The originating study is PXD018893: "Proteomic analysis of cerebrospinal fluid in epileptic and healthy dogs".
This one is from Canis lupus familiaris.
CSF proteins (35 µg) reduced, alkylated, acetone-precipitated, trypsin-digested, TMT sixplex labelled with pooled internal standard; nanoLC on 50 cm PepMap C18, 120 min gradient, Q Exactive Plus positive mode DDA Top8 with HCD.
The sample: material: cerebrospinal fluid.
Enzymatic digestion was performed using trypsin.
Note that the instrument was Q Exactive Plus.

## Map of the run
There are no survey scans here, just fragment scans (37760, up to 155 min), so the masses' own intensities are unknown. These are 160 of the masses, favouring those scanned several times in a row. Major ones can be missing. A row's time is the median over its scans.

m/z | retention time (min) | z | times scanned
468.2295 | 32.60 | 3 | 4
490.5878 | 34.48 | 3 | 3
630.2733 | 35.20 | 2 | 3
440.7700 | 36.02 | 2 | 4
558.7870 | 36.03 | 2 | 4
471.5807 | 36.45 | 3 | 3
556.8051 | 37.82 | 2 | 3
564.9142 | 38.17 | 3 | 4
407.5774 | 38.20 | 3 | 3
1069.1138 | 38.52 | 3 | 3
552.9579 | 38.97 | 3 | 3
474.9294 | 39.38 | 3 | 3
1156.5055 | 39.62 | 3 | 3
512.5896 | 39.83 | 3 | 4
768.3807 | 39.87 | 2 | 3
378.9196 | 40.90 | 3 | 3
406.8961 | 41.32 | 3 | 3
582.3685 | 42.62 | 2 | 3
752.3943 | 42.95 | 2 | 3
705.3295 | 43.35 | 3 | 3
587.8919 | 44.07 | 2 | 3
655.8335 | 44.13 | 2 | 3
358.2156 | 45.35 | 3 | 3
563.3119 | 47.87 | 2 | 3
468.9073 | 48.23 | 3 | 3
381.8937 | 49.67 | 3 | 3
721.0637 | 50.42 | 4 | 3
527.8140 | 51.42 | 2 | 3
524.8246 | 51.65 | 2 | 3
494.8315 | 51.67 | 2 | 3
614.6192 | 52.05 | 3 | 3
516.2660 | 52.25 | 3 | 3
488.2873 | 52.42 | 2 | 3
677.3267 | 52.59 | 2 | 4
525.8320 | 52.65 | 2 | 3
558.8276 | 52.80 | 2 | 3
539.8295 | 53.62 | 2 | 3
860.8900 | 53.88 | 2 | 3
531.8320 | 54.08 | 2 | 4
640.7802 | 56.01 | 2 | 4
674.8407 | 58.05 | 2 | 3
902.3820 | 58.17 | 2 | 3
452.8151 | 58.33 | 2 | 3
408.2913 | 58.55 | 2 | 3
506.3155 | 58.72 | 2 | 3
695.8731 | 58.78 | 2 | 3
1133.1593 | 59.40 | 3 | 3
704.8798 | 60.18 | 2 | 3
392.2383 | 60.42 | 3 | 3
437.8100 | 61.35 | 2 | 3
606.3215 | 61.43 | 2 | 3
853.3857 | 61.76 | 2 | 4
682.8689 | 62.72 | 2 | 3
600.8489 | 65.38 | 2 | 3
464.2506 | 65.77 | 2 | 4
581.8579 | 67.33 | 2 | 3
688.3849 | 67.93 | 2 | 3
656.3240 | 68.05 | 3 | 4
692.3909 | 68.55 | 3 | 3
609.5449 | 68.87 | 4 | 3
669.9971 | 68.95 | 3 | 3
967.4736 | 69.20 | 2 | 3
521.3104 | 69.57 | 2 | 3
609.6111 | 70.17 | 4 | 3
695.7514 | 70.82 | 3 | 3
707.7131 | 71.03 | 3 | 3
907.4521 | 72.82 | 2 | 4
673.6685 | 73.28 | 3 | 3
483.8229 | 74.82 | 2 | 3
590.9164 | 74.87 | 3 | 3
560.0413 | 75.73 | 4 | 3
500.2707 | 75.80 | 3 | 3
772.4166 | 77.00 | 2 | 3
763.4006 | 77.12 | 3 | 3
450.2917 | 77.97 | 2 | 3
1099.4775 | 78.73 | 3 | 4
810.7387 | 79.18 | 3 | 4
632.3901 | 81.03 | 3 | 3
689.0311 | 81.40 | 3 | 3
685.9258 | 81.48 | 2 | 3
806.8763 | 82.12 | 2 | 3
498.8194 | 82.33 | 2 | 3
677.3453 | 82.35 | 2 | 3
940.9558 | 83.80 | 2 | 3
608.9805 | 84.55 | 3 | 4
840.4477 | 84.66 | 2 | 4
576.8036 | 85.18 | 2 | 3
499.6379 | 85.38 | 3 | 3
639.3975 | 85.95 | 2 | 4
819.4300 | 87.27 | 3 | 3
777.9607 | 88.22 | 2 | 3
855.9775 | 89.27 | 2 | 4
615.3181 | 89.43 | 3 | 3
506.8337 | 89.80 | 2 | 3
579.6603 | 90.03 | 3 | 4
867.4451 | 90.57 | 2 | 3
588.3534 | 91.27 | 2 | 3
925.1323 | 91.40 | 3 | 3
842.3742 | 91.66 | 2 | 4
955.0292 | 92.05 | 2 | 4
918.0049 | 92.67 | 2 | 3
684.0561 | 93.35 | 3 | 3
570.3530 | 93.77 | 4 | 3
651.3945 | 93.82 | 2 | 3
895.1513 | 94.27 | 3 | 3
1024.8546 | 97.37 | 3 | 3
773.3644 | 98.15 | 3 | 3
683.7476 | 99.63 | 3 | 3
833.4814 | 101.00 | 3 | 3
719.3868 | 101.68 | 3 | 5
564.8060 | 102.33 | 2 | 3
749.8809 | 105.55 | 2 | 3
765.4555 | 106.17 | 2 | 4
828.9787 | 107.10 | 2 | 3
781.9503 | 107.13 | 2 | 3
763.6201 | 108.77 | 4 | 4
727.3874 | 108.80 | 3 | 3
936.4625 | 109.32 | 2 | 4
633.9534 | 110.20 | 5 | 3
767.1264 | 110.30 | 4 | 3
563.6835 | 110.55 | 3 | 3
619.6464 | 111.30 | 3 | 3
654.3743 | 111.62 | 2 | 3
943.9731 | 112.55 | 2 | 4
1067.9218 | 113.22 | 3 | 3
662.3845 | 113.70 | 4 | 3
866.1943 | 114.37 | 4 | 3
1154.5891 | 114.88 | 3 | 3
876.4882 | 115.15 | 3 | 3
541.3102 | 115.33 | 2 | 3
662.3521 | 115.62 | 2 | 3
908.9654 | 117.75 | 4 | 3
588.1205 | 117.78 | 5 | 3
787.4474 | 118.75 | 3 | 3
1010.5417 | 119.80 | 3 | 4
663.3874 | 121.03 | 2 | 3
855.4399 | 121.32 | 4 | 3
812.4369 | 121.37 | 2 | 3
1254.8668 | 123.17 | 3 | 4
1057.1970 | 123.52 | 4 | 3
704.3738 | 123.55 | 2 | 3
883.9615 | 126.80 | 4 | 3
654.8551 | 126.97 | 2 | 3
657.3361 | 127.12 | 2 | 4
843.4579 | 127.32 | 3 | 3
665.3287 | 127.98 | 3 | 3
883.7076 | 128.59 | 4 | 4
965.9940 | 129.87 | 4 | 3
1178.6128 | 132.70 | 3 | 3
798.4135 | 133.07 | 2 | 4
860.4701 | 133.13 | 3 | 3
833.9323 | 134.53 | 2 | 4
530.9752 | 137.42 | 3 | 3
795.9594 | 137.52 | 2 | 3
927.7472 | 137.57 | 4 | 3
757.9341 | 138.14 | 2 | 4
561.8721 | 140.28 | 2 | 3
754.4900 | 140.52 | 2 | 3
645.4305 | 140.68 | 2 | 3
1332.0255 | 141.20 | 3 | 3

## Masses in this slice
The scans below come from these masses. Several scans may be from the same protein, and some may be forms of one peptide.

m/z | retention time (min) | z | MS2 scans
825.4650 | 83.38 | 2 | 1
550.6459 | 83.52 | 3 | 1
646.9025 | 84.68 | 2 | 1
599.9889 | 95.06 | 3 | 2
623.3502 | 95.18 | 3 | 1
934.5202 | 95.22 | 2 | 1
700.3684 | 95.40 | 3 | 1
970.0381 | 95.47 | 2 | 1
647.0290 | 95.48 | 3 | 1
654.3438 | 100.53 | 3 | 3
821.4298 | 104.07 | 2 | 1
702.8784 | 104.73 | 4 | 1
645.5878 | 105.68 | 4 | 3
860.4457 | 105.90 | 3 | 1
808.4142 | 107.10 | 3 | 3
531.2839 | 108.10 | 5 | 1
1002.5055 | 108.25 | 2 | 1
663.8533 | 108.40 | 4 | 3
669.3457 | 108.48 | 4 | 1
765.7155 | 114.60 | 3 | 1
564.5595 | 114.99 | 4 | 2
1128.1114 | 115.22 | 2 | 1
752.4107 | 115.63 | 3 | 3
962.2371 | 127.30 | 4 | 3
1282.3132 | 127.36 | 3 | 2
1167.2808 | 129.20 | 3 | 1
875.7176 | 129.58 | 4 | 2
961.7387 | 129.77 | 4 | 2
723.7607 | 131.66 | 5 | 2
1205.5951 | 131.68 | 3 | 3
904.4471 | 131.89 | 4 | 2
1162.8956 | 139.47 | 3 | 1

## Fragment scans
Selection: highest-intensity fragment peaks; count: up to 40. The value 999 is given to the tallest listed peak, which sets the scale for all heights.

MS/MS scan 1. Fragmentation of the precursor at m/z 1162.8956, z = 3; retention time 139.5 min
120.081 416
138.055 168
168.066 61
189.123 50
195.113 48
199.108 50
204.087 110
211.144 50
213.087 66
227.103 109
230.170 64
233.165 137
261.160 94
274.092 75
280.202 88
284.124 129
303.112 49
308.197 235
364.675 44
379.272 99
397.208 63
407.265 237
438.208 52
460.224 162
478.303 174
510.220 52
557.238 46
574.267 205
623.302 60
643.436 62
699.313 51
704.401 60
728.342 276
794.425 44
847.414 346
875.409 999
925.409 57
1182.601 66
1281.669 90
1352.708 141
Sequence: [+229.1629]-DDNPGFPPLVAPEPDALC[+57.0215]AAFQDNEQLFLG (confidence 0.90)
Protein: Albumin (ALB, P49822)
Peaks accounted for:
189.12	y2
460.22	b2
574.27	b3
728.34	b5
875.41	b6
1182.60	b9
1281.67	b10
1352.71	b11
557.24	b3-NH3
847.41	a6
195.11	int PP
199.11	int PE-CO
211.14	int PL
213.09	int PD
227.10	int PE
233.17	int LF-CO
261.16	int LF
284.12	int PDA
303.11	int C[+57.0215]AA
308.20	int PPL
397.21	int VAPE
407.27	int PPLV
478.30	int PPLVA
510.22	int PEPDA
623.30	int PEPDAL
120.08	imm F
230.17	intact tag

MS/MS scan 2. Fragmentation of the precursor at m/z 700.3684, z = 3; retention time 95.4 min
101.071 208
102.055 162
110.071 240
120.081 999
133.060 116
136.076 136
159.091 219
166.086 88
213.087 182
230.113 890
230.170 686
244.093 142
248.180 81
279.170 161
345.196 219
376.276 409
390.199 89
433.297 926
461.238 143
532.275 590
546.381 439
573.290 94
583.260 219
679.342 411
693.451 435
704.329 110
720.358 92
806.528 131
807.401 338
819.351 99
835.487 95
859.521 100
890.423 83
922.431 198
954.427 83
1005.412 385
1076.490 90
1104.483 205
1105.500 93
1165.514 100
Sequence: [+229.1629]-C[+57.0215]AAFQDNEQLFLGK[+229.1629] (confidence 0.99)
Protein: Albumin (ALB, P49822)
Peaks accounted for:
376.28	y1
433.30	y2
546.38	y3
693.45	y4
806.53	y5
390.20	b1
461.24	b2
532.28	b3
679.34	b4
807.40	b5
922.43	b6
1165.51	b8
244.09	int QD
101.07	imm Q
102.06	imm E
120.08	imm F
230.17	intact tag

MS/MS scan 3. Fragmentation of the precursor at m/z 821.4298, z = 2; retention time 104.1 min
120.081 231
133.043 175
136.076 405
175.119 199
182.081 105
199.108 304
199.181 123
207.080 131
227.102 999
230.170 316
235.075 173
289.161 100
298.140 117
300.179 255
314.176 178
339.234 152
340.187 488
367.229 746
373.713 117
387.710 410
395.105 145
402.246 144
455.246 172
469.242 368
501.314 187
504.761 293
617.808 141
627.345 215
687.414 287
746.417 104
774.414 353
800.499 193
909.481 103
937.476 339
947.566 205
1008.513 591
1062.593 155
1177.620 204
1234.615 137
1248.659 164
Sequence: [+229.1629]-HPYFYAPELLY (confidence 0.99)
Protein: Albumin (ALB, P49822)
Peaks accounted for:
182.08	y1
367.23	b1
627.35	b3
774.41	b4
937.48	b5
469.24	b5 2+
1008.51	b6
504.76	b6 2+
1234.62	b8
617.81	b8 2+
339.23	a1
746.42	a4
909.48	a5
298.14	int APE
340.19	int PEL
120.08	imm F
136.08	imm Y
230.17	intact tag

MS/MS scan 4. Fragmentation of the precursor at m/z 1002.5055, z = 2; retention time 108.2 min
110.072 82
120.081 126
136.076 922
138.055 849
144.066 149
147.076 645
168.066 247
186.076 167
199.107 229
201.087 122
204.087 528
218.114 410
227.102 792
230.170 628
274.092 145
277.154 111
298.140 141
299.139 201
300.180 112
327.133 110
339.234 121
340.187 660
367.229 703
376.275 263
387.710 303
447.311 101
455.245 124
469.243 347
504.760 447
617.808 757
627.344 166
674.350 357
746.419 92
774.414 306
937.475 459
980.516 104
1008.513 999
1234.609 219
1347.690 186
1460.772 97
Compared with scan 3, this peptide measures about 362.15 Da heavier. The peaks in common include that scan's b1, b3, b4, b5, b6, b8 and b8 2+.
Sequence: [+229.1629]-HPYFYAPELLYYAQ (confidence 0.99)
Protein: Albumin (ALB, P49822)
Peaks accounted for:
147.08	y1
218.11	y2
367.23	b1
627.34	b3
774.41	b4
937.48	b5
1008.51	b6
1234.61	b8
617.81	b8 2+
1347.69	b9
674.35	b9 2+
1460.77	b10
201.09	y2-NH3
339.23	a1
746.42	a4
980.52	a6
199.11	int PE-CO
227.10	int PE
277.15	int LY
298.14	int APE
299.14	int YY-CO
327.13	int YY
340.19	int PEL
110.07	imm H
120.08	imm F
136.08	imm Y
230.17	intact tag

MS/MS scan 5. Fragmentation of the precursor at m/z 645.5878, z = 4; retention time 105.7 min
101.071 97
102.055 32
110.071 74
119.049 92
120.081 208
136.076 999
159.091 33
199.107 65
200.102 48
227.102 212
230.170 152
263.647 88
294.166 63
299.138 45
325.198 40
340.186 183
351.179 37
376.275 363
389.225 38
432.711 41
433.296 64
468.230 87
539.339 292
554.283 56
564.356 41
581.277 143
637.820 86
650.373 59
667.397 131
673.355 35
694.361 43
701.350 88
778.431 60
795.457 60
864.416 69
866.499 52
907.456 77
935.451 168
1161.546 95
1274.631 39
Sequence: RHPYFYAPELLYYAQQYK[+229.1629] (confidence 0.99)
Protein: Albumin (ALB, P49822)
Peaks accounted for:
376.28	y1
539.34	y2
667.40	y3
795.46	y4
866.50	y5
294.17	b2
554.28	b4
701.35	b5
351.18	b5 2+
864.42	b6
432.71	b6 2+
935.45	b7
468.23	b7 2+
1161.55	b9
581.28	b9 2+
1274.63	b10
637.82	b10 2+
694.36	b11 2+
650.37	y3-NH3
778.43	y4-NH3
673.36	a5
907.46	a7
199.11	int PE-CO
200.10	int AQ
227.10	int PE
340.19	int PEL
101.07	imm Q
102.06	imm E
110.07	imm H
120.08	imm F
136.08	imm Y
230.17	intact tag

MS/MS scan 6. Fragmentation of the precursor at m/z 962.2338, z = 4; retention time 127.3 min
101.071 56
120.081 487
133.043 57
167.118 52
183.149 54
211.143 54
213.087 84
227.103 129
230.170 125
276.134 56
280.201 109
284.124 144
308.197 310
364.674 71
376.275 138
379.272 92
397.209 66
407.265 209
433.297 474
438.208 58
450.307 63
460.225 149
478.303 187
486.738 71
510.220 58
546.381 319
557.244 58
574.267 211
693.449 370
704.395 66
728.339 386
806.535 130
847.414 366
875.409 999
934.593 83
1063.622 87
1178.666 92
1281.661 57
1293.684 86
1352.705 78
Sequence: [+229.1629]-DDNPGFPPLVAPEPDALC[+57.0215]AAFQDN[+0.9840]EQLFLGK[+229.1629] isolated at M+1 (confidence 0.85)
Protein: Albumin (ALB, P49822)
Peaks accounted for:
376.28	y1
433.30	y2
546.38	y3
693.45	y4
806.54	y5
934.59	y6
1178.67	y8
1293.68	y9
460.23	b2
574.27	b3
728.34	b5
875.41	b6
1281.66	b10
1352.71	b11
557.24	b3-NH3
847.41	a6
183.15	int PL-CO
211.14	int PL
213.09	int PD
227.10	int PE
276.13	int FQ
284.12	int PDA
308.20	int PPL
397.21	int VAPE
407.27	int PPLV
478.30	int PPLVA
510.22	int PEPDA
101.07	imm Q
120.08	imm F
133.04	imm C(cam)
230.17	intact tag

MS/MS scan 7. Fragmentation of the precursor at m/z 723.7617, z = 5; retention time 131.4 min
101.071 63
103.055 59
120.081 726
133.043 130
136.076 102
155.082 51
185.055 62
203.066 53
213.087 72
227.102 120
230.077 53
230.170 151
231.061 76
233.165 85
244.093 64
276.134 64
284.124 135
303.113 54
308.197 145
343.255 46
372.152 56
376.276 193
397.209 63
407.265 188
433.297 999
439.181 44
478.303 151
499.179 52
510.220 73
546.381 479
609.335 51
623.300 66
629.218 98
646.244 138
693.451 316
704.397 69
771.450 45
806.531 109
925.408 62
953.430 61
Relative to scan 2, the neutral mass is about 1515.69 Da heavier. The peaks in common include scan 2's y1, y2, y3, y4 and y5.
Sequence: DDNPGFPPLVAPEPDALC[+57.0215]AAFQDNEQLFLGK[+229.1629] (confidence 0.90)
Protein: Albumin (ALB, P49822)
Peaks accounted for:
376.28	y1
433.30	y2
546.38	y3
693.45	y4
806.53	y5
231.06	b2
499.18	b5
646.24	b6
953.43	b9
629.22	b6-NH3
203.07	a2
155.08	int PG
213.09	int PD
227.10	int PE
230.08	int DN
244.09	int QD
276.13	int FQ
284.12	int PDA
303.11	int C[+57.0215]AA
308.20	int PPL
372.15	int NEQ
397.21	int VAPE
407.27	int PPLV
439.18	int PEPD
478.30	int PPLVA
510.22	int PEPDA
609.34	int PGFPPL
623.30	int PEPDAL
101.07	imm Q
120.08	imm F
133.04	imm C(cam)
230.17	intact tag

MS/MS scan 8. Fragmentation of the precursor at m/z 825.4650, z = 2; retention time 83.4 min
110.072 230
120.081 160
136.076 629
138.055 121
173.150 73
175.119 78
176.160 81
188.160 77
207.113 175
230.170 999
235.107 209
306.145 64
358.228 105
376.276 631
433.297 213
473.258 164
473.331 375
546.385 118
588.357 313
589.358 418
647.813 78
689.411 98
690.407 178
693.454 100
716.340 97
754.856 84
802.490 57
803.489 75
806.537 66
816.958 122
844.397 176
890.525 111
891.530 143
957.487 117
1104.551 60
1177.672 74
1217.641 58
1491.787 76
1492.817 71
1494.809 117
Against scan 2, this peptide measures about 449.17 Da lighter. Recurring here: scan 2's y1, y2, y3, y4 and y5. Shifted by that mass: scan 2's b5 to 358.23 (b1 here), b6 to 473.26 (b2 here), b8 to 716.34 (b4 here).
Sequence: [+229.1629]-QDNEQLFLGK[+229.1629] (confidence 0.99)
Protein: Albumin (ALB, P49822)
Peaks accounted for:
376.28	y1
433.30	y2
546.39	y3
693.45	y4
806.54	y5
1177.67	y8
358.23	b1
473.26	b2
716.34	b4
844.40	b5
957.49	b6
1104.55	b7
1217.64	b8
816.96	prec-NH3 2+
120.08	imm F
230.17	intact tag

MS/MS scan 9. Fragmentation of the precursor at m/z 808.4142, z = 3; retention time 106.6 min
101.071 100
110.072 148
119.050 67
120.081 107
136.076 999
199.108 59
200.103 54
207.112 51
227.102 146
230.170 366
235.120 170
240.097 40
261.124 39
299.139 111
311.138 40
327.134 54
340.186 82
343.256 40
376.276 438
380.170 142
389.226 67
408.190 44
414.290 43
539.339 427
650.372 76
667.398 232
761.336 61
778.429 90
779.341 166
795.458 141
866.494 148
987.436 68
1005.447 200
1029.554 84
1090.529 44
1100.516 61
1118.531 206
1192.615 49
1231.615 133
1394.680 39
Against scan 5, the neutral mass is about 156.10 Da lighter. Shared peaks include scan 5's y1, y2, y3, y4 and y5. Moved by the same mass: that scan's b9 to 1005.45 (b8 here), b10 to 1118.53 (b9 here).
Sequence: HPYFYAPELLYYAQQYK[+229.1629] (confidence 0.99)
Protein: Albumin (ALB, P49822)
Peaks accounted for:
376.28	y1
539.34	y2
667.40	y3
795.46	y4
866.49	y5
1029.55	y6
1192.62	y7
235.12	b2
1005.45	b8
1118.53	b9
1231.62	b10
1394.68	b11
650.37	y3-NH3
778.43	y4-NH3
380.17	b3-H2O
761.34	b6-H2O
987.44	b8-H2O
1100.52	b9-H2O
1090.53	a9
199.11	int PE-CO
200.10	int AQ
227.10	int PE
261.12	int PY
299.14	int YY-CO
311.14	int YF
327.13	int YY
340.19	int PEL
408.19	int PYF
101.07	imm Q
110.07	imm H
120.08	imm F
136.08	imm Y
230.17	intact tag

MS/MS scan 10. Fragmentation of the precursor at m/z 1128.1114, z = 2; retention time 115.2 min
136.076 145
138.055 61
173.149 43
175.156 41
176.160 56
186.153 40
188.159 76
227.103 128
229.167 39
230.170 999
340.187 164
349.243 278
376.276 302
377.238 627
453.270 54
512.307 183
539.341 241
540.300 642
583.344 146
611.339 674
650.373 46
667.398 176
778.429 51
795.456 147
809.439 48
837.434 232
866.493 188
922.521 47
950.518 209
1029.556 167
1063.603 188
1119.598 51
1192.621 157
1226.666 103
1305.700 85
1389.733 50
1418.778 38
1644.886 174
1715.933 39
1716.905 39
Relative to scan 9, the neutral mass is about 168.01 Da lighter. The peaks in common include scan 9's y1, y2, y3, y4, y5, y6 and y7. Moved by the same mass: that scan's b8 to 837.43 (b5 here), b9 to 950.52 (b6 here), b10 to 1063.60 (b7 here), b11 to 1226.67 (b8 here).
Sequence: [+229.1629]-FYAPELLYYAQQYK[+229.1629] (confidence 0.99)
Protein: Albumin (ALB, P49822)
Peaks accounted for:
376.28	y1
539.34	y2
667.40	y3
795.46	y4
866.49	y5
1029.56	y6
1192.62	y7
1305.70	y8
1418.78	y9
1644.89	y11
1715.93	y12
377.24	b1
540.30	b2
611.34	b3
837.43	b5
950.52	b6
1063.60	b7
1226.67	b8
1389.73	b9
650.37	y3-NH3
778.43	y4-NH3
349.24	a1
512.31	a2
583.34	a3
809.44	a5
922.52	a6
1119.60	prec-NH3 2+
227.10	int PE
340.19	int PEL
453.27	int PELL
136.08	imm Y
230.17	intact tag

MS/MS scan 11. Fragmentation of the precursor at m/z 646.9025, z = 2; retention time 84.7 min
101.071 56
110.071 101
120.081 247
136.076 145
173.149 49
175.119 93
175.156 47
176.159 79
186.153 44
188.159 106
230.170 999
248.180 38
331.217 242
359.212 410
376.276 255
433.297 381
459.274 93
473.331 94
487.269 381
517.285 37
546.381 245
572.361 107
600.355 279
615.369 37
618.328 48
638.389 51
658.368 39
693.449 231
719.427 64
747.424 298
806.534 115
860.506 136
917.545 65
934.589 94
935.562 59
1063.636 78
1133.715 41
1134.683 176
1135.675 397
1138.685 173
Compared with scan 8, this peptide measures about 357.12 Da lighter. Recurring here: that scan's y1, y2, y3, y4 and y5. Shifted by that mass: that scan's b4 to 359.21 (b1 here), b5 to 487.27 (b2 here), b6 to 600.36 (b3 here), b7 to 747.42 (b4 here), b8 to 860.51 (b5 here).
Sequence: [+229.1629]-EQLFLGK[+229.1629] (confidence 0.99)
Protein: Albumin (ALB, P49822)
Peaks accounted for:
376.28	y1
433.30	y2
546.38	y3
693.45	y4
806.53	y5
934.59	y6
359.21	b1
487.27	b2
600.36	b3
747.42	b4
860.51	b5
331.22	a1
459.27	a2
572.36	a3
719.43	a4
638.39	prec-NH3 2+
101.07	imm Q
120.08	imm F
230.17	intact tag

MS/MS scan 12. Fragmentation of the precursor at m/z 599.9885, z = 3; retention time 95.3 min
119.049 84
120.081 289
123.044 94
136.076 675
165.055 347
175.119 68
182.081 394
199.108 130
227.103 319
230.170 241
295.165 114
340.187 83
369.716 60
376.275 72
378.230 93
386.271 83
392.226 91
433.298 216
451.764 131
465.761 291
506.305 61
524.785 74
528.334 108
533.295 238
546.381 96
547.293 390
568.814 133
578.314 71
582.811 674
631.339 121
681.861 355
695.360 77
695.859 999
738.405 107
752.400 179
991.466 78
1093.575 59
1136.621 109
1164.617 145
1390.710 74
Compared with scan 3, the neutral mass is about 156.10 Da heavier. The peaks in common include that scan's y1. Moved by the same mass, divided by the ion's charge: that scan's b5 to 1093.58 (b6 here), b5 2+ to 547.29 (b6 2+ here), b6 to 1164.62 (b7 here), b6 2+ to 582.81 (b7 2+ here), b8 to 1390.71 (b9 here).
Sequence: [+229.1629]-RHPYFYAPELLY (confidence 0.99)
Protein: Albumin (ALB, P49822)
Peaks accounted for:
182.08	y1
295.17	y2
386.27	b1
392.23	b4 2+
465.76	b5 2+
1093.58	b6
547.29	b6 2+
1164.62	b7
582.81	b7 2+
631.34	b8 2+
1390.71	b9
695.86	b9 2+
752.40	b10 2+
506.31	b2-NH3
1136.62	a7
199.11	int PE-CO
227.10	int PE
340.19	int PEL
120.08	imm F
136.08	imm Y
230.17	intact tag

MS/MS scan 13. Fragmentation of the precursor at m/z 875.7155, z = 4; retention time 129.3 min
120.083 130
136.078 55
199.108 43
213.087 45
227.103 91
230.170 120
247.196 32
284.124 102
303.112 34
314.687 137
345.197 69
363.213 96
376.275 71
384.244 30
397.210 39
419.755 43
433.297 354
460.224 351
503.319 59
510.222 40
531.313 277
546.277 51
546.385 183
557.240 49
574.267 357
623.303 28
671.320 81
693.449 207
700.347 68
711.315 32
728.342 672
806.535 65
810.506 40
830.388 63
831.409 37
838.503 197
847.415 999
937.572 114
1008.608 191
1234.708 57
Relative to scan 7, the neutral mass is about 114.94 Da lighter. The peaks in common include that scan's y1, y2, y3, y4 and y5. Shifted by that mass: that scan's b5 to 384.24 (b2 here), b6 to 531.31 (b3 here), b9 to 838.50 (b6 here).
Sequence: [+229.1629]-PGFPPLVAPEPDALC[+57.0215]AAFQDNEQLFLGK[+229.1629] (confidence 0.90)
Protein: Albumin (ALB, P49822)
Peaks accounted for:
376.28	y1
433.30	y2
546.39	y3
693.45	y4
806.54	y5
384.24	b2
531.31	b3
838.50	b6
937.57	b7
1008.61	b8
1234.71	b10
503.32	a3
810.51	a6
284.12	int PDA
303.11	int C[+57.0215]AA
397.21	int VAPE
510.22	int PEPDA
557.24	int PDALC[+57.0215]
623.30	int PEPDAL
120.08	imm F
230.17	intact tag

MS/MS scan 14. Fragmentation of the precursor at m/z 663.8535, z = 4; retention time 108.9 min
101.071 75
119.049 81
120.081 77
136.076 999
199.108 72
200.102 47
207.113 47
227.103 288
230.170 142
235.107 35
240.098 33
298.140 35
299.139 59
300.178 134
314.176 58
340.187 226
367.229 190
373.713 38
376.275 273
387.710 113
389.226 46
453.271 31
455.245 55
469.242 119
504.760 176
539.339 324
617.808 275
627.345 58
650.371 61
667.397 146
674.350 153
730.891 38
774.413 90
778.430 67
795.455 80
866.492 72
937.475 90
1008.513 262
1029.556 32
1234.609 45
Against scan 9, the neutral mass is about 229.16 Da heavier. Recurring here: scan 9's y1, y2, y3, y4, y5 and y6. Shifted by that mass: that scan's b8 to 1234.61.
Sequence: [+229.1629]-HPYFYAPELLYYAQQYK[+229.1629] (confidence 0.99)
Protein: Albumin (ALB, P49822)
Peaks accounted for:
376.28	y1
539.34	y2
667.40	y3
795.46	y4
866.49	y5
1029.56	y6
367.23	b1
627.35	b3
314.18	b3 2+
774.41	b4
387.71	b4 2+
937.48	b5
469.24	b5 2+
1008.51	b6
504.76	b6 2+
1234.61	b8
617.81	b8 2+
674.35	b9 2+
730.89	b10 2+
650.37	y3-NH3
778.43	y4-NH3
199.11	int PE-CO
200.10	int AQ
207.11	int YA-CO
227.10	int PE
235.11	int YA
298.14	int APE
340.19	int PEL
453.27	int PELL
101.07	imm Q
120.08	imm F
136.08	imm Y
230.17	intact tag

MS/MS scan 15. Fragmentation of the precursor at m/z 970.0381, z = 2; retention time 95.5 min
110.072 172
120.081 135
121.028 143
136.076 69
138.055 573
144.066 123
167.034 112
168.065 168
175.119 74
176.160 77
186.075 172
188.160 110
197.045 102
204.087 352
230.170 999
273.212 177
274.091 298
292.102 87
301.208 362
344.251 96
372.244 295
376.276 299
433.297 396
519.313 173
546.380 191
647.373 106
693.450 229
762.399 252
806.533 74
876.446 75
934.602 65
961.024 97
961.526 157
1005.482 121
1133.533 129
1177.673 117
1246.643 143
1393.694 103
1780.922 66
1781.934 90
Relative to scan 2, this peptide measures about 160.02 Da lighter. The peaks in common include scan 2's y1, y2, y3, y4 and y5. Shifted by that mass: that scan's b2 to 301.21 (b1 here), b3 to 372.24 (b2 here), b4 to 519.31 (b3 here), b5 to 647.37 (b4 here), b6 to 762.40 (b5 here).
Sequence: [+229.1629]-AAFQDNEQLFLGK[+229.1629] (confidence 0.99)
Protein: Albumin (ALB, P49822)
Peaks accounted for:
376.28	y1
433.30	y2
546.38	y3
693.45	y4
806.53	y5
934.60	y6
1177.67	y8
301.21	b1
372.24	b2
519.31	b3
647.37	b4
762.40	b5
876.45	b6
1005.48	b7
1133.53	b8
1246.64	b9
1393.69	b10
273.21	a1
344.25	a2
961.02	prec-H2O 2+
961.53	prec-NH3 2+
120.08	imm F
230.17	intact tag

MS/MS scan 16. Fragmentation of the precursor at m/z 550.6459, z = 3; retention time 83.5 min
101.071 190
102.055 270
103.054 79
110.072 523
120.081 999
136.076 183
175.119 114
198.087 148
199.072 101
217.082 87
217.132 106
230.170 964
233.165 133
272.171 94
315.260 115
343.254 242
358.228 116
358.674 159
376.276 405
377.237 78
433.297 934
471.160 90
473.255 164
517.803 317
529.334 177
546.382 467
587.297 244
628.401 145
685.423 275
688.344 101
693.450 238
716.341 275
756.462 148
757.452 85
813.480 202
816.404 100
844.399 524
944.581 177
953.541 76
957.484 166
Same neutral mass as scan 8, in a different charge state and at about the same time. Shared peaks include that scan's b2, b4, b5, b6, y1, y2, y3 and y4.
Sequence: [+229.1629]-QDNEQLFLGK[+229.1629] (confidence 0.99)
Protein: Albumin (ALB, P49822)
Peaks accounted for:
376.28	y1
433.30	y2
546.38	y3
693.45	y4
358.23	b1
473.26	b2
587.30	b3
716.34	b4
844.40	b5
957.48	b6
688.34	a4
816.40	a5
101.07	imm Q
102.06	imm E
120.08	imm F
230.17	intact tag

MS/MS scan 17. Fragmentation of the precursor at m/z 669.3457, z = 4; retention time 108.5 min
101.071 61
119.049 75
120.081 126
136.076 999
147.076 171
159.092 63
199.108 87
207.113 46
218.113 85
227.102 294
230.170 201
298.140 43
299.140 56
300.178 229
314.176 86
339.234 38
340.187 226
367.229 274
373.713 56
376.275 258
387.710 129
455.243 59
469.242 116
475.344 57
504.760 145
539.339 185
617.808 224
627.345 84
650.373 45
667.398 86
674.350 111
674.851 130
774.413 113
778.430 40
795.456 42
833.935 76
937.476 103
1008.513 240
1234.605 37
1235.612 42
Sequence: no reliable match

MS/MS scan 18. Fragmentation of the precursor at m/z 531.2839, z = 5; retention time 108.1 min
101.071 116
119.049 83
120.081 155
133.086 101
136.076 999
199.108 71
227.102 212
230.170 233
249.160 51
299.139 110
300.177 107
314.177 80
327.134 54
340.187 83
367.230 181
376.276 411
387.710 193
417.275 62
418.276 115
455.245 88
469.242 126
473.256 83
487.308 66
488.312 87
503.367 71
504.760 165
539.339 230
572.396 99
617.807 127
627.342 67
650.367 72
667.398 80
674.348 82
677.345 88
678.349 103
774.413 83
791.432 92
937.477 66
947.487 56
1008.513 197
Same neutral mass as scan 14, in a different charge state. The peaks in common include scan 14's b5 2+, b6, b6 2+, b8 2+, b9 2+, y1, y2 and y3.
Sequence: [+229.1629]-HPYFYAPELLYYAQQYK[+229.1629] (confidence 0.99)
Protein: Albumin (ALB, P49822)
Peaks accounted for:
376.28	y1
539.34	y2
667.40	y3
367.23	b1
627.34	b3
314.18	b3 2+
774.41	b4
387.71	b4 2+
937.48	b5
469.24	b5 2+
1008.51	b6
504.76	b6 2+
617.81	b8 2+
674.35	b9 2+
650.37	y3-NH3
199.11	int PE-CO
227.10	int PE
299.14	int YY-CO
327.13	int YY
340.19	int PEL
101.07	imm Q
120.08	imm F
136.08	imm Y
230.17	intact tag

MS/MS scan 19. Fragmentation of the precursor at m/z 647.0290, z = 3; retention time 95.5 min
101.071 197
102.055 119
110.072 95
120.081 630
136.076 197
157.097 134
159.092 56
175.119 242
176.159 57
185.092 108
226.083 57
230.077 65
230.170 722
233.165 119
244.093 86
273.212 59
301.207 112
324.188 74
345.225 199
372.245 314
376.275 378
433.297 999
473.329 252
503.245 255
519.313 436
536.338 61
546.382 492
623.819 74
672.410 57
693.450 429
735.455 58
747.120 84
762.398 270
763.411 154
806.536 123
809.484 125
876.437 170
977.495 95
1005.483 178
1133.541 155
Same neutral mass as scan 15, in a different charge state and at about the same time. The peaks in common include that scan's b6, b7, b8, y1, y2, y3, y4 and y5.
Sequence: [+229.1629]-AAFQDNEQLFLGK[+229.1629] (confidence 0.99)
Protein: Albumin (ALB, P49822)
Peaks accounted for:
376.28	y1
433.30	y2
546.38	y3
693.45	y4
806.54	y5
301.21	b1
372.25	b2
519.31	b3
762.40	b5
876.44	b6
1005.48	b7
1133.54	b8
273.21	a1
230.08	int DN
244.09	int QD
101.07	imm Q
102.06	imm E
120.08	imm F
230.17	intact tag

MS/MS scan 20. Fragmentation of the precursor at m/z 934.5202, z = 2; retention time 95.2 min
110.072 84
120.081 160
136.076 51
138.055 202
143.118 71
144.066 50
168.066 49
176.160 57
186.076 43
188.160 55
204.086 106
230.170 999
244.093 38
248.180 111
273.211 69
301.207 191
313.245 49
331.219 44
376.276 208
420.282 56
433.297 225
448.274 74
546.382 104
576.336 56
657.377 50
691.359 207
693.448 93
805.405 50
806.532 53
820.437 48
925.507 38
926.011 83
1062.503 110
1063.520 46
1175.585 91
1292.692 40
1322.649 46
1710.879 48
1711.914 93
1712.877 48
Relative to scan 15, this peptide measures about 71.04 Da lighter. Shared peaks include scan 15's b1, y1, y2, y3, y4 and y5. Shifted by that mass: that scan's b3 to 448.27 (b2 here), b4 to 576.34 (b3 here), b5 to 691.36 (b4 here), b6 to 805.41 (b5 here), b8 to 1062.50 (b7 here).
Sequence: [+229.1629]-AFQDNEQLFLGK[+229.1629] (confidence 0.99)
Protein: Albumin (ALB, P49822)
Peaks accounted for:
376.28	y1
433.30	y2
546.38	y3
693.45	y4
806.53	y5
1292.69	y9
301.21	b1
448.27	b2
576.34	b3
691.36	b4
805.41	b5
1062.50	b7
1175.59	b8
1322.65	b9
273.21	a1
420.28	a2
925.51	prec-H2O 2+
926.01	prec-NH3 2+
244.09	int QD
120.08	imm F
230.17	intact tag

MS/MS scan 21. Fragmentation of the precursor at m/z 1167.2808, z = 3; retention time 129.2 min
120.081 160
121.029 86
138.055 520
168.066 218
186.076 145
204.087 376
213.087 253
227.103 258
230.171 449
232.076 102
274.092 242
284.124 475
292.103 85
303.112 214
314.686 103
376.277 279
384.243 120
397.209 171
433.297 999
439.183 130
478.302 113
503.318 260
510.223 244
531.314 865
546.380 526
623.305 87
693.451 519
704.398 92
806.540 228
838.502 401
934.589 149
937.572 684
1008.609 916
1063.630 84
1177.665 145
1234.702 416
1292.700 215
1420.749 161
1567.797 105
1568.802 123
The same neutral mass as scan 13, at another charge and at about the same time. Shared peaks include scan 13's b7, b8, b10, y1, y2, y3, y4 and y5.
Sequence: [+229.1629]-PGFPPLVAPEPDALC[+57.0215]AAFQDNEQLFLGK[+229.1629] (confidence 0.99)
Protein: Albumin (ALB, P49822)
Peaks accounted for:
376.28	y1
433.30	y2
546.38	y3
693.45	y4
806.54	y5
934.59	y6
1063.63	y7
1177.67	y8
1292.70	y9
1420.75	y10
384.24	b2
531.31	b3
838.50	b6
937.57	b7
1008.61	b8
1234.70	b10
503.32	a3
213.09	int PD
227.10	int PE
232.08	int C[+57.0215]A
284.12	int PDA
303.11	int C[+57.0215]AA
397.21	int VAPE
439.18	int PEPD
478.30	int PPLVA
623.31	int PEPDAL
120.08	imm F
230.17	intact tag

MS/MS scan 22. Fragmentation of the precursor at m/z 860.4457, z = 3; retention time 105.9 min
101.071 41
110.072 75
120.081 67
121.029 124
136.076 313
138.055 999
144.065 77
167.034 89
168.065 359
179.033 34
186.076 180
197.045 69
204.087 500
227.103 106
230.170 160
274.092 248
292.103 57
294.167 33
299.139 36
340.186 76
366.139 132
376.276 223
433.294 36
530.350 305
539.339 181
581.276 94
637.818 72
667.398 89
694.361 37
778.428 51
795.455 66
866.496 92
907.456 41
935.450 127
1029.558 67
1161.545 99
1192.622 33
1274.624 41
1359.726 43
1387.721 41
Same neutral mass as scan 5, at another charge and at about the same time. The peaks in common include that scan's b10, b10 2+, b11 2+, y1, y2, y3, y4 and y5.
Sequence: RHPYFYAPELLYYAQQYK[+229.1629] (confidence 0.99)
Protein: Albumin (ALB, P49822)
Peaks accounted for:
376.28	y1
539.34	y2
667.40	y3
795.46	y4
866.50	y5
1029.56	y6
1192.62	y7
294.17	b2
935.45	b7
1161.55	b9
581.28	b9 2+
1274.62	b10
637.82	b10 2+
1387.72	b11
694.36	b11 2+
778.43	y4-NH3
907.46	a7
1359.73	a11
340.19	int PEL
101.07	imm Q
110.07	imm H
120.08	imm F
136.08	imm Y
230.17	intact tag

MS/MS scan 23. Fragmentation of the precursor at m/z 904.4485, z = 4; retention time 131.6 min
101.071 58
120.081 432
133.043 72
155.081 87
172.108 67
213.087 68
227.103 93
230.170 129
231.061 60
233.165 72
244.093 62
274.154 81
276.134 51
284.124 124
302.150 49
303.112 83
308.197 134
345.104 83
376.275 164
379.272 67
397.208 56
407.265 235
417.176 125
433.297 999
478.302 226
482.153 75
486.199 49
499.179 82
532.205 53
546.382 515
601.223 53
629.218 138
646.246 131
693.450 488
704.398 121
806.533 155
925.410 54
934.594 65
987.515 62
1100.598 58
Same neutral mass as scan 7, in a different charge state and at about the same time. Recurring here: that scan's b2, b5, b6, y1, y2, y3, y4 and y5.
Sequence: DDNPGFPPLVAPEPDALC[+57.0215]AAFQDNEQLFLGK[+229.1629] (confidence 0.90)
Protein: Albumin (ALB, P49822)
Peaks accounted for:
376.28	y1
433.30	y2
546.38	y3
693.45	y4
806.53	y5
934.59	y6
231.06	b2
345.10	b3
499.18	b5
646.25	b6
482.15	b5-NH3
629.22	b6-NH3
155.08	int PG
213.09	int PD
227.10	int PE
244.09	int QD
276.13	int FQ
284.12	int PDA
302.15	int PGF
303.11	int C[+57.0215]AA
308.20	int PPL
397.21	int VAPE
407.27	int PPLV
478.30	int PPLVA
101.07	imm Q
120.08	imm F
133.04	imm C(cam)
230.17	intact tag

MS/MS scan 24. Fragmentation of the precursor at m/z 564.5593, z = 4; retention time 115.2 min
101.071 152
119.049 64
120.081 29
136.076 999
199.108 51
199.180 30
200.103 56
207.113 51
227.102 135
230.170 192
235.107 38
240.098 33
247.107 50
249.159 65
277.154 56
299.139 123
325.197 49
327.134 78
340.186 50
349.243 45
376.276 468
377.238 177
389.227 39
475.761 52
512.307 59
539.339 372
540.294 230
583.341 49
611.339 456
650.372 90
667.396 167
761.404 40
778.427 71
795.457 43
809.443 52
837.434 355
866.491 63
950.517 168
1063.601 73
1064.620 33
Same neutral mass as scan 10, at another charge and at about the same time. Shared peaks include scan 10's b5, b6, b7, y1, y2, y3, y4 and y5.
Sequence: [+229.1629]-FYAPELLYYAQQYK[+229.1629] (confidence 0.99)
Protein: Albumin (ALB, P49822)
Peaks accounted for:
376.28	y1
539.34	y2
667.40	y3
795.46	y4
866.49	y5
377.24	b1
611.34	b3
837.43	b5
950.52	b6
1063.60	b7
650.37	y3-NH3
778.43	y4-NH3
349.24	a1
512.31	a2
583.34	a3
809.44	a5
199.11	int PE-CO
200.10	int AQ
207.11	int YA-CO
227.10	int PE
235.11	int YA
249.16	int LY-CO
277.15	int LY
299.14	int YY-CO
327.13	int YY
340.19	int PEL
101.07	imm Q
120.08	imm F
136.08	imm Y
230.17	intact tag

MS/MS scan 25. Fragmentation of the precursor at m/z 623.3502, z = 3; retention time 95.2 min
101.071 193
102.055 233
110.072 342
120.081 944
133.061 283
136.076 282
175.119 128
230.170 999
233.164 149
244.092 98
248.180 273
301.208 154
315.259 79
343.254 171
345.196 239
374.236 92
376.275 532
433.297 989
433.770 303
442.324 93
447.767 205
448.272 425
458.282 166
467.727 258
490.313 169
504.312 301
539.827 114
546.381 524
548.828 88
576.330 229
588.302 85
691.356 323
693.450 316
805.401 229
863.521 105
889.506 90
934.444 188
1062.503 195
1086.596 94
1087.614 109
The same neutral mass as scan 20, at another charge and at about the same time. Recurring here: that scan's b3, b4, b5, b7, y1, y2, y3 and y4.
Sequence: [+229.1629]-AFQDNEQLFLGK[+229.1629] (confidence 0.99)
Protein: Albumin (ALB, P49822)
Peaks accounted for:
376.28	y1
433.30	y2
546.38	y3
693.45	y4
301.21	b1
448.27	b2
576.33	b3
691.36	b4
805.40	b5
934.44	b6
1062.50	b7
244.09	int QD
101.07	imm Q
102.06	imm E
120.08	imm F
230.17	intact tag

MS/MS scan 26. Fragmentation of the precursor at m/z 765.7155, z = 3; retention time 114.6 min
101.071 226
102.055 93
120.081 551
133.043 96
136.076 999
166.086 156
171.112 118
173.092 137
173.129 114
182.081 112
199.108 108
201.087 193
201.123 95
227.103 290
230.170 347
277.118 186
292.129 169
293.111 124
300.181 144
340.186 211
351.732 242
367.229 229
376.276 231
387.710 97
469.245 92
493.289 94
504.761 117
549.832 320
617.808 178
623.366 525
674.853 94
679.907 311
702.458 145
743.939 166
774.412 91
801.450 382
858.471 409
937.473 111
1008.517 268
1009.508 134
Relative to scan 4, the neutral mass is about 291.13 Da heavier. Shared peaks include that scan's b1, b4, b5, b6 and b8 2+.
Sequence: [+229.1629]-HPYFYAPELLYYAQQY (confidence 0.90)
Protein: Albumin (ALB, P49822)
Peaks accounted for:
182.08	y1
367.23	b1
774.41	b4
387.71	b4 2+
937.47	b5
469.25	b5 2+
1008.52	b6
504.76	b6 2+
617.81	b8 2+
292.13	y2-H2O
293.11	y2-NH3
340.19	int PEL
101.07	imm Q
102.06	imm E
120.08	imm F
136.08	imm Y
230.17	intact tag

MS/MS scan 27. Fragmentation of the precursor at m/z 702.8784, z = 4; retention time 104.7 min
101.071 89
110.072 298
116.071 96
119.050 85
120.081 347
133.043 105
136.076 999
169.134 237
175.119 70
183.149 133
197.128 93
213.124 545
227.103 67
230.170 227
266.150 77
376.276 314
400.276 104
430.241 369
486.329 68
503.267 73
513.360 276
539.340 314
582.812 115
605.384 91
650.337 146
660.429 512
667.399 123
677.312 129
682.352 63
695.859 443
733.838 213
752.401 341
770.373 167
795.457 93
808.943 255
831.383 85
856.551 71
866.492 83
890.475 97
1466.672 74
Relative to scan 5, this peptide measures about 229.16 Da heavier. Shared peaks include that scan's y1, y2, y3, y4 and y5. Shifted by that mass, divided by the ion's charge: scan 5's b7 2+ to 582.81, b9 2+ to 695.86, b10 2+ to 752.40, b11 2+ to 808.94.
Sequence: [+229.1629]-RHPYFYAPELLYYAQQYK[+229.1629] (confidence 0.99)
Protein: Albumin (ALB, P49822)
Peaks accounted for:
376.28	y1
539.34	y2
667.40	y3
795.46	y4
866.49	y5
582.81	b7 2+
695.86	b9 2+
752.40	b10 2+
808.94	b11 2+
890.48	b12 2+
227.10	int PE
101.07	imm Q
110.07	imm H
120.08	imm F
136.08	imm Y
230.17	intact tag

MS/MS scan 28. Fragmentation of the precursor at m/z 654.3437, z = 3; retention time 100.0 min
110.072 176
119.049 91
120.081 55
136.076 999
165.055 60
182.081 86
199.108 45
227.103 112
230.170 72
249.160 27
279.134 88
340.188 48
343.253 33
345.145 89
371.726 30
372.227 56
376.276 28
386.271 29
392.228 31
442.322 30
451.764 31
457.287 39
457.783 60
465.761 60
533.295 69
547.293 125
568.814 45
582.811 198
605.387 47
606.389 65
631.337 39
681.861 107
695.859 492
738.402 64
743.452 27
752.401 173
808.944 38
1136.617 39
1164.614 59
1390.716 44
Against scan 12, this peptide measures about 163.07 Da heavier. The peaks in common include that scan's b6 2+, b7, b7 2+, b8 2+, b9, b9 2+, b10 2+ and y1.
Sequence: [+229.1629]-RHPYFYAPELLYY (confidence 0.99)
Protein: Albumin (ALB, P49822)
Peaks accounted for:
182.08	y1
345.15	y2
386.27	b1
392.23	b4 2+
465.76	b5 2+
547.29	b6 2+
1164.61	b7
582.81	b7 2+
631.34	b8 2+
1390.72	b9
695.86	b9 2+
752.40	b10 2+
808.94	b11 2+
1136.62	a7
199.11	int PE-CO
227.10	int PE
340.19	int PEL
110.07	imm H
120.08	imm F
136.08	imm Y
230.17	intact tag

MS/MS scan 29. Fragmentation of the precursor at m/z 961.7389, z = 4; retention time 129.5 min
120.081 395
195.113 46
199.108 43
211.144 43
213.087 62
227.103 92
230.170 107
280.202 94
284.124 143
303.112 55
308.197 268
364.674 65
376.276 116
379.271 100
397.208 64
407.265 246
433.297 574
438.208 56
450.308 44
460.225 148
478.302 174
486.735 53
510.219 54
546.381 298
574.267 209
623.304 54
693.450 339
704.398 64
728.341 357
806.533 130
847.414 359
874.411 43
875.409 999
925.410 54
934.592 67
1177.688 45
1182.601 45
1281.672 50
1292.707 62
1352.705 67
Relative to scan 7, this peptide measures about 229.15 Da heavier. Shared peaks include scan 7's y1, y2, y3, y4 and y5. Moved by the same mass: scan 7's b2 to 460.23, b5 to 728.34, b6 to 875.41, b9 to 1182.60.
Sequence: [+229.1629]-DDNPGFPPLVAPEPDALC[+57.0215]AAFQDNEQLFLGK[+229.1629] (confidence 0.99)
Protein: Albumin (ALB, P49822)
Peaks accounted for:
376.28	y1
433.30	y2
546.38	y3
693.45	y4
806.53	y5
934.59	y6
1177.69	y8
1292.71	y9
460.23	b2
574.27	b3
728.34	b5
875.41	b6
1182.60	b9
1281.67	b10
1352.71	b11
847.41	a6
195.11	int PP
199.11	int PE-CO
211.14	int PL
213.09	int PD
227.10	int PE
284.12	int PDA
303.11	int C[+57.0215]AA
308.20	int PPL
397.21	int VAPE
407.27	int PPLV
478.30	int PPLVA
510.22	int PEPDA
623.30	int PEPDAL
120.08	imm F
230.17	intact tag

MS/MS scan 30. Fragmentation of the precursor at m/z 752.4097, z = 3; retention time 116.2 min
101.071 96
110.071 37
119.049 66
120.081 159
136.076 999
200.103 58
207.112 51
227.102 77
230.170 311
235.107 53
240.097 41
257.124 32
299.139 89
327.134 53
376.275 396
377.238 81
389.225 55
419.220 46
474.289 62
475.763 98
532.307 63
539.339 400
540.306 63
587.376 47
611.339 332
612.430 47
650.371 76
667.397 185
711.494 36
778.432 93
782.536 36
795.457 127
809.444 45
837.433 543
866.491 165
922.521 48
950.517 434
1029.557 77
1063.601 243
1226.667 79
The same neutral mass as scan 24, at another charge. Recurring here: that scan's b5, b6, b7, y1, y2, y3, y4 and y5.
Sequence: [+229.1629]-FYAPELLYYAQQYK[+229.1629] (confidence 0.99)
Protein: Albumin (ALB, P49822)
Peaks accounted for:
376.28	y1
539.34	y2
667.40	y3
795.46	y4
866.49	y5
1029.56	y6
377.24	b1
540.31	b2
611.34	b3
837.43	b5
950.52	b6
1063.60	b7
1226.67	b8
650.37	y3-NH3
778.43	y4-NH3
809.44	a5
922.52	a6
200.10	int AQ
207.11	int YA-CO
227.10	int PE
235.11	int YA
257.12	int QQ
299.14	int YY-CO
327.13	int YY
101.07	imm Q
120.08	imm F
136.08	imm Y
230.17	intact tag

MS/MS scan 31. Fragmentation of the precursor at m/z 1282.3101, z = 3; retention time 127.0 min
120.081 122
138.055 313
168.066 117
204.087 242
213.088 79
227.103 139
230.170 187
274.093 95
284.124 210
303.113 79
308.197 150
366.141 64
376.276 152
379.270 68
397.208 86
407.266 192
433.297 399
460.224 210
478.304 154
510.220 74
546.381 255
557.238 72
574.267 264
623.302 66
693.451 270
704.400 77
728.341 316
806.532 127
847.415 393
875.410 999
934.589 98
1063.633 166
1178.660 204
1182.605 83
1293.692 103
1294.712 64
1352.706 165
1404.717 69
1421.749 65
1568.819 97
Compared with scan 29, this peptide measures about 0.98 Da heavier. Shared peaks include scan 29's b9, b11, y1, y2, y3, y4, y5 and y6. Shifted by that mass: scan 29's y8 to 1178.66, y9 to 1293.69.
Sequence: [+229.1629]-DDNPGFPPLVAPEPDALC[+57.0215]AAFQDN[+0.9840]EQLFLGK[+229.1629] (confidence 0.98)
Protein: Albumin (ALB, P49822)
Peaks accounted for:
376.28	y1
433.30	y2
546.38	y3
693.45	y4
806.53	y5
934.59	y6
1063.63	y7
1178.66	y8
1293.69	y9
1421.75	y10
1568.82	y11
460.22	b2
574.27	b3
728.34	b5
875.41	b6
1182.61	b9
1352.71	b11
1404.72	y10-NH3
557.24	b3-NH3
847.42	a6
213.09	int PD
227.10	int PE
284.12	int PDA
303.11	int C[+57.0215]AA
308.20	int PPL
397.21	int VAPE
407.27	int PPLV
478.30	int PPLVA
510.22	int PEPDA
623.30	int PEPDAL
120.08	imm F
230.17	intact tag

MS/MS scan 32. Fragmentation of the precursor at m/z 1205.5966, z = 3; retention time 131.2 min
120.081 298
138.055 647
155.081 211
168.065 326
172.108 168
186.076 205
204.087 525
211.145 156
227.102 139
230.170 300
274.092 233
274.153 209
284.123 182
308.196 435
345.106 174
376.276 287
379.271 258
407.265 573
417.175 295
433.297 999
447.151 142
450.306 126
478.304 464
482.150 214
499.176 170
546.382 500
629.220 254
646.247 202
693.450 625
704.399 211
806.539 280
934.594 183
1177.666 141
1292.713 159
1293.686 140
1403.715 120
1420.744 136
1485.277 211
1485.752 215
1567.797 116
The same neutral mass as scan 23, in a different charge state and at about the same time. The peaks in common include that scan's b5, b6, y1, y2, y3, y4, y5 and y6.
Sequence: DDNPGFPPLVAPEPDALC[+57.0215]AAFQDNEQLFLGK[+229.1629] (confidence 0.90)
Protein: Albumin (ALB, P49822)
Peaks accounted for:
376.28	y1
433.30	y2
546.38	y3
693.45	y4
806.54	y5
934.59	y6
1177.67	y8
1292.71	y9
1420.74	y10
1485.28	y25 2+
345.11	b3
499.18	b5
646.25	b6
1403.72	y10-NH3
482.15	b5-NH3
629.22	b6-NH3
155.08	int PG
211.15	int PL
227.10	int PE
284.12	int PDA
308.20	int PPL
407.27	int PPLV
478.30	int PPLVA
120.08	imm F
230.17	intact tag

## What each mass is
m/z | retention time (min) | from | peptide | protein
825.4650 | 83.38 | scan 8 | [+229.1629]-QDNEQLFLGK[+229.1629] | ALB
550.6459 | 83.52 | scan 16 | [+229.1629]-QDNEQLFLGK[+229.1629] | ALB
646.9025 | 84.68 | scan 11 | [+229.1629]-EQLFLGK[+229.1629] | ALB
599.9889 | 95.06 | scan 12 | [+229.1629]-RHPYFYAPELLY | ALB
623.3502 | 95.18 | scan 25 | [+229.1629]-AFQDNEQLFLGK[+229.1629] | ALB
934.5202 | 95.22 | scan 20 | [+229.1629]-AFQDNEQLFLGK[+229.1629] | ALB
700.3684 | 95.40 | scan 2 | [+229.1629]-C[+57.0215]AAFQDNEQLFLGK[+229.1629] | ALB
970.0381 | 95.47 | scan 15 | [+229.1629]-AAFQDNEQLFLGK[+229.1629] | ALB
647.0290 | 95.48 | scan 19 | [+229.1629]-AAFQDNEQLFLGK[+229.1629] | ALB
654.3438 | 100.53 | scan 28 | [+229.1629]-RHPYFYAPELLYY | ALB
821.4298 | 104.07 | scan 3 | [+229.1629]-HPYFYAPELLY | ALB
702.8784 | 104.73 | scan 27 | [+229.1629]-RHPYFYAPELLYYAQQYK[+229.1629] | ALB
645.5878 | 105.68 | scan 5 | RHPYFYAPELLYYAQQYK[+229.1629] | ALB
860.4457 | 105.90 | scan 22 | RHPYFYAPELLYYAQQYK[+229.1629] | ALB
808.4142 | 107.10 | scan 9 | HPYFYAPELLYYAQQYK[+229.1629] | ALB
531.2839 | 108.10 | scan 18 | [+229.1629]-HPYFYAPELLYYAQQYK[+229.1629] | ALB
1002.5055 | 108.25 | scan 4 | [+229.1629]-HPYFYAPELLYYAQ | ALB
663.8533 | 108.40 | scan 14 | [+229.1629]-HPYFYAPELLYYAQQYK[+229.1629] | ALB
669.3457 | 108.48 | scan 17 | unassigned | -
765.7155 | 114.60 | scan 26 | [+229.1629]-HPYFYAPELLYYAQQY | ALB
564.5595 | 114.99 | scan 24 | [+229.1629]-FYAPELLYYAQQYK[+229.1629] | ALB
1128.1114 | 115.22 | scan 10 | [+229.1629]-FYAPELLYYAQQYK[+229.1629] | ALB
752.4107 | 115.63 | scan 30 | [+229.1629]-FYAPELLYYAQQYK[+229.1629] | ALB
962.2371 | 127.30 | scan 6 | [+229.1629]-DDNPGFPPLVAPEPDALC[+57.0215]AAFQDN[+0.9840]EQLFLGK[+229.1629] isolated at M+1 | ALB
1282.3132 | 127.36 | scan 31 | [+229.1629]-DDNPGFPPLVAPEPDALC[+57.0215]AAFQDN[+0.9840]EQLFLGK[+229.1629] | ALB
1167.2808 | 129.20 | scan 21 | [+229.1629]-PGFPPLVAPEPDALC[+57.0215]AAFQDNEQLFLGK[+229.1629] | ALB
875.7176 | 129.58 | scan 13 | [+229.1629]-PGFPPLVAPEPDALC[+57.0215]AAFQDNEQLFLGK[+229.1629] | ALB
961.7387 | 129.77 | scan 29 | [+229.1629]-DDNPGFPPLVAPEPDALC[+57.0215]AAFQDNEQLFLGK[+229.1629] | ALB
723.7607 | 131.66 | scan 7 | DDNPGFPPLVAPEPDALC[+57.0215]AAFQDNEQLFLGK[+229.1629] | ALB
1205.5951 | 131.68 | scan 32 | DDNPGFPPLVAPEPDALC[+57.0215]AAFQDNEQLFLGK[+229.1629] | ALB
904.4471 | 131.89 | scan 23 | DDNPGFPPLVAPEPDALC[+57.0215]AAFQDNEQLFLGK[+229.1629] | ALB
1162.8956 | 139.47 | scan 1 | [+229.1629]-DDNPGFPPLVAPEPDALC[+57.0215]AAFQDNEQLFLG | ALB

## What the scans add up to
- Scans 1, 2, 3, 4, 5, 6, 7, 8, 9, 10, 11, 12, 13, 14, 15, 16, 18, 19, 20, 21, 22, 23, 24, 25, 26, 27, 28, 29, 30, 31 and 32: 16 peptides of Albumin (ALB, P49822). These scans cover residues 131-161 and 169-186 of its 608 residues.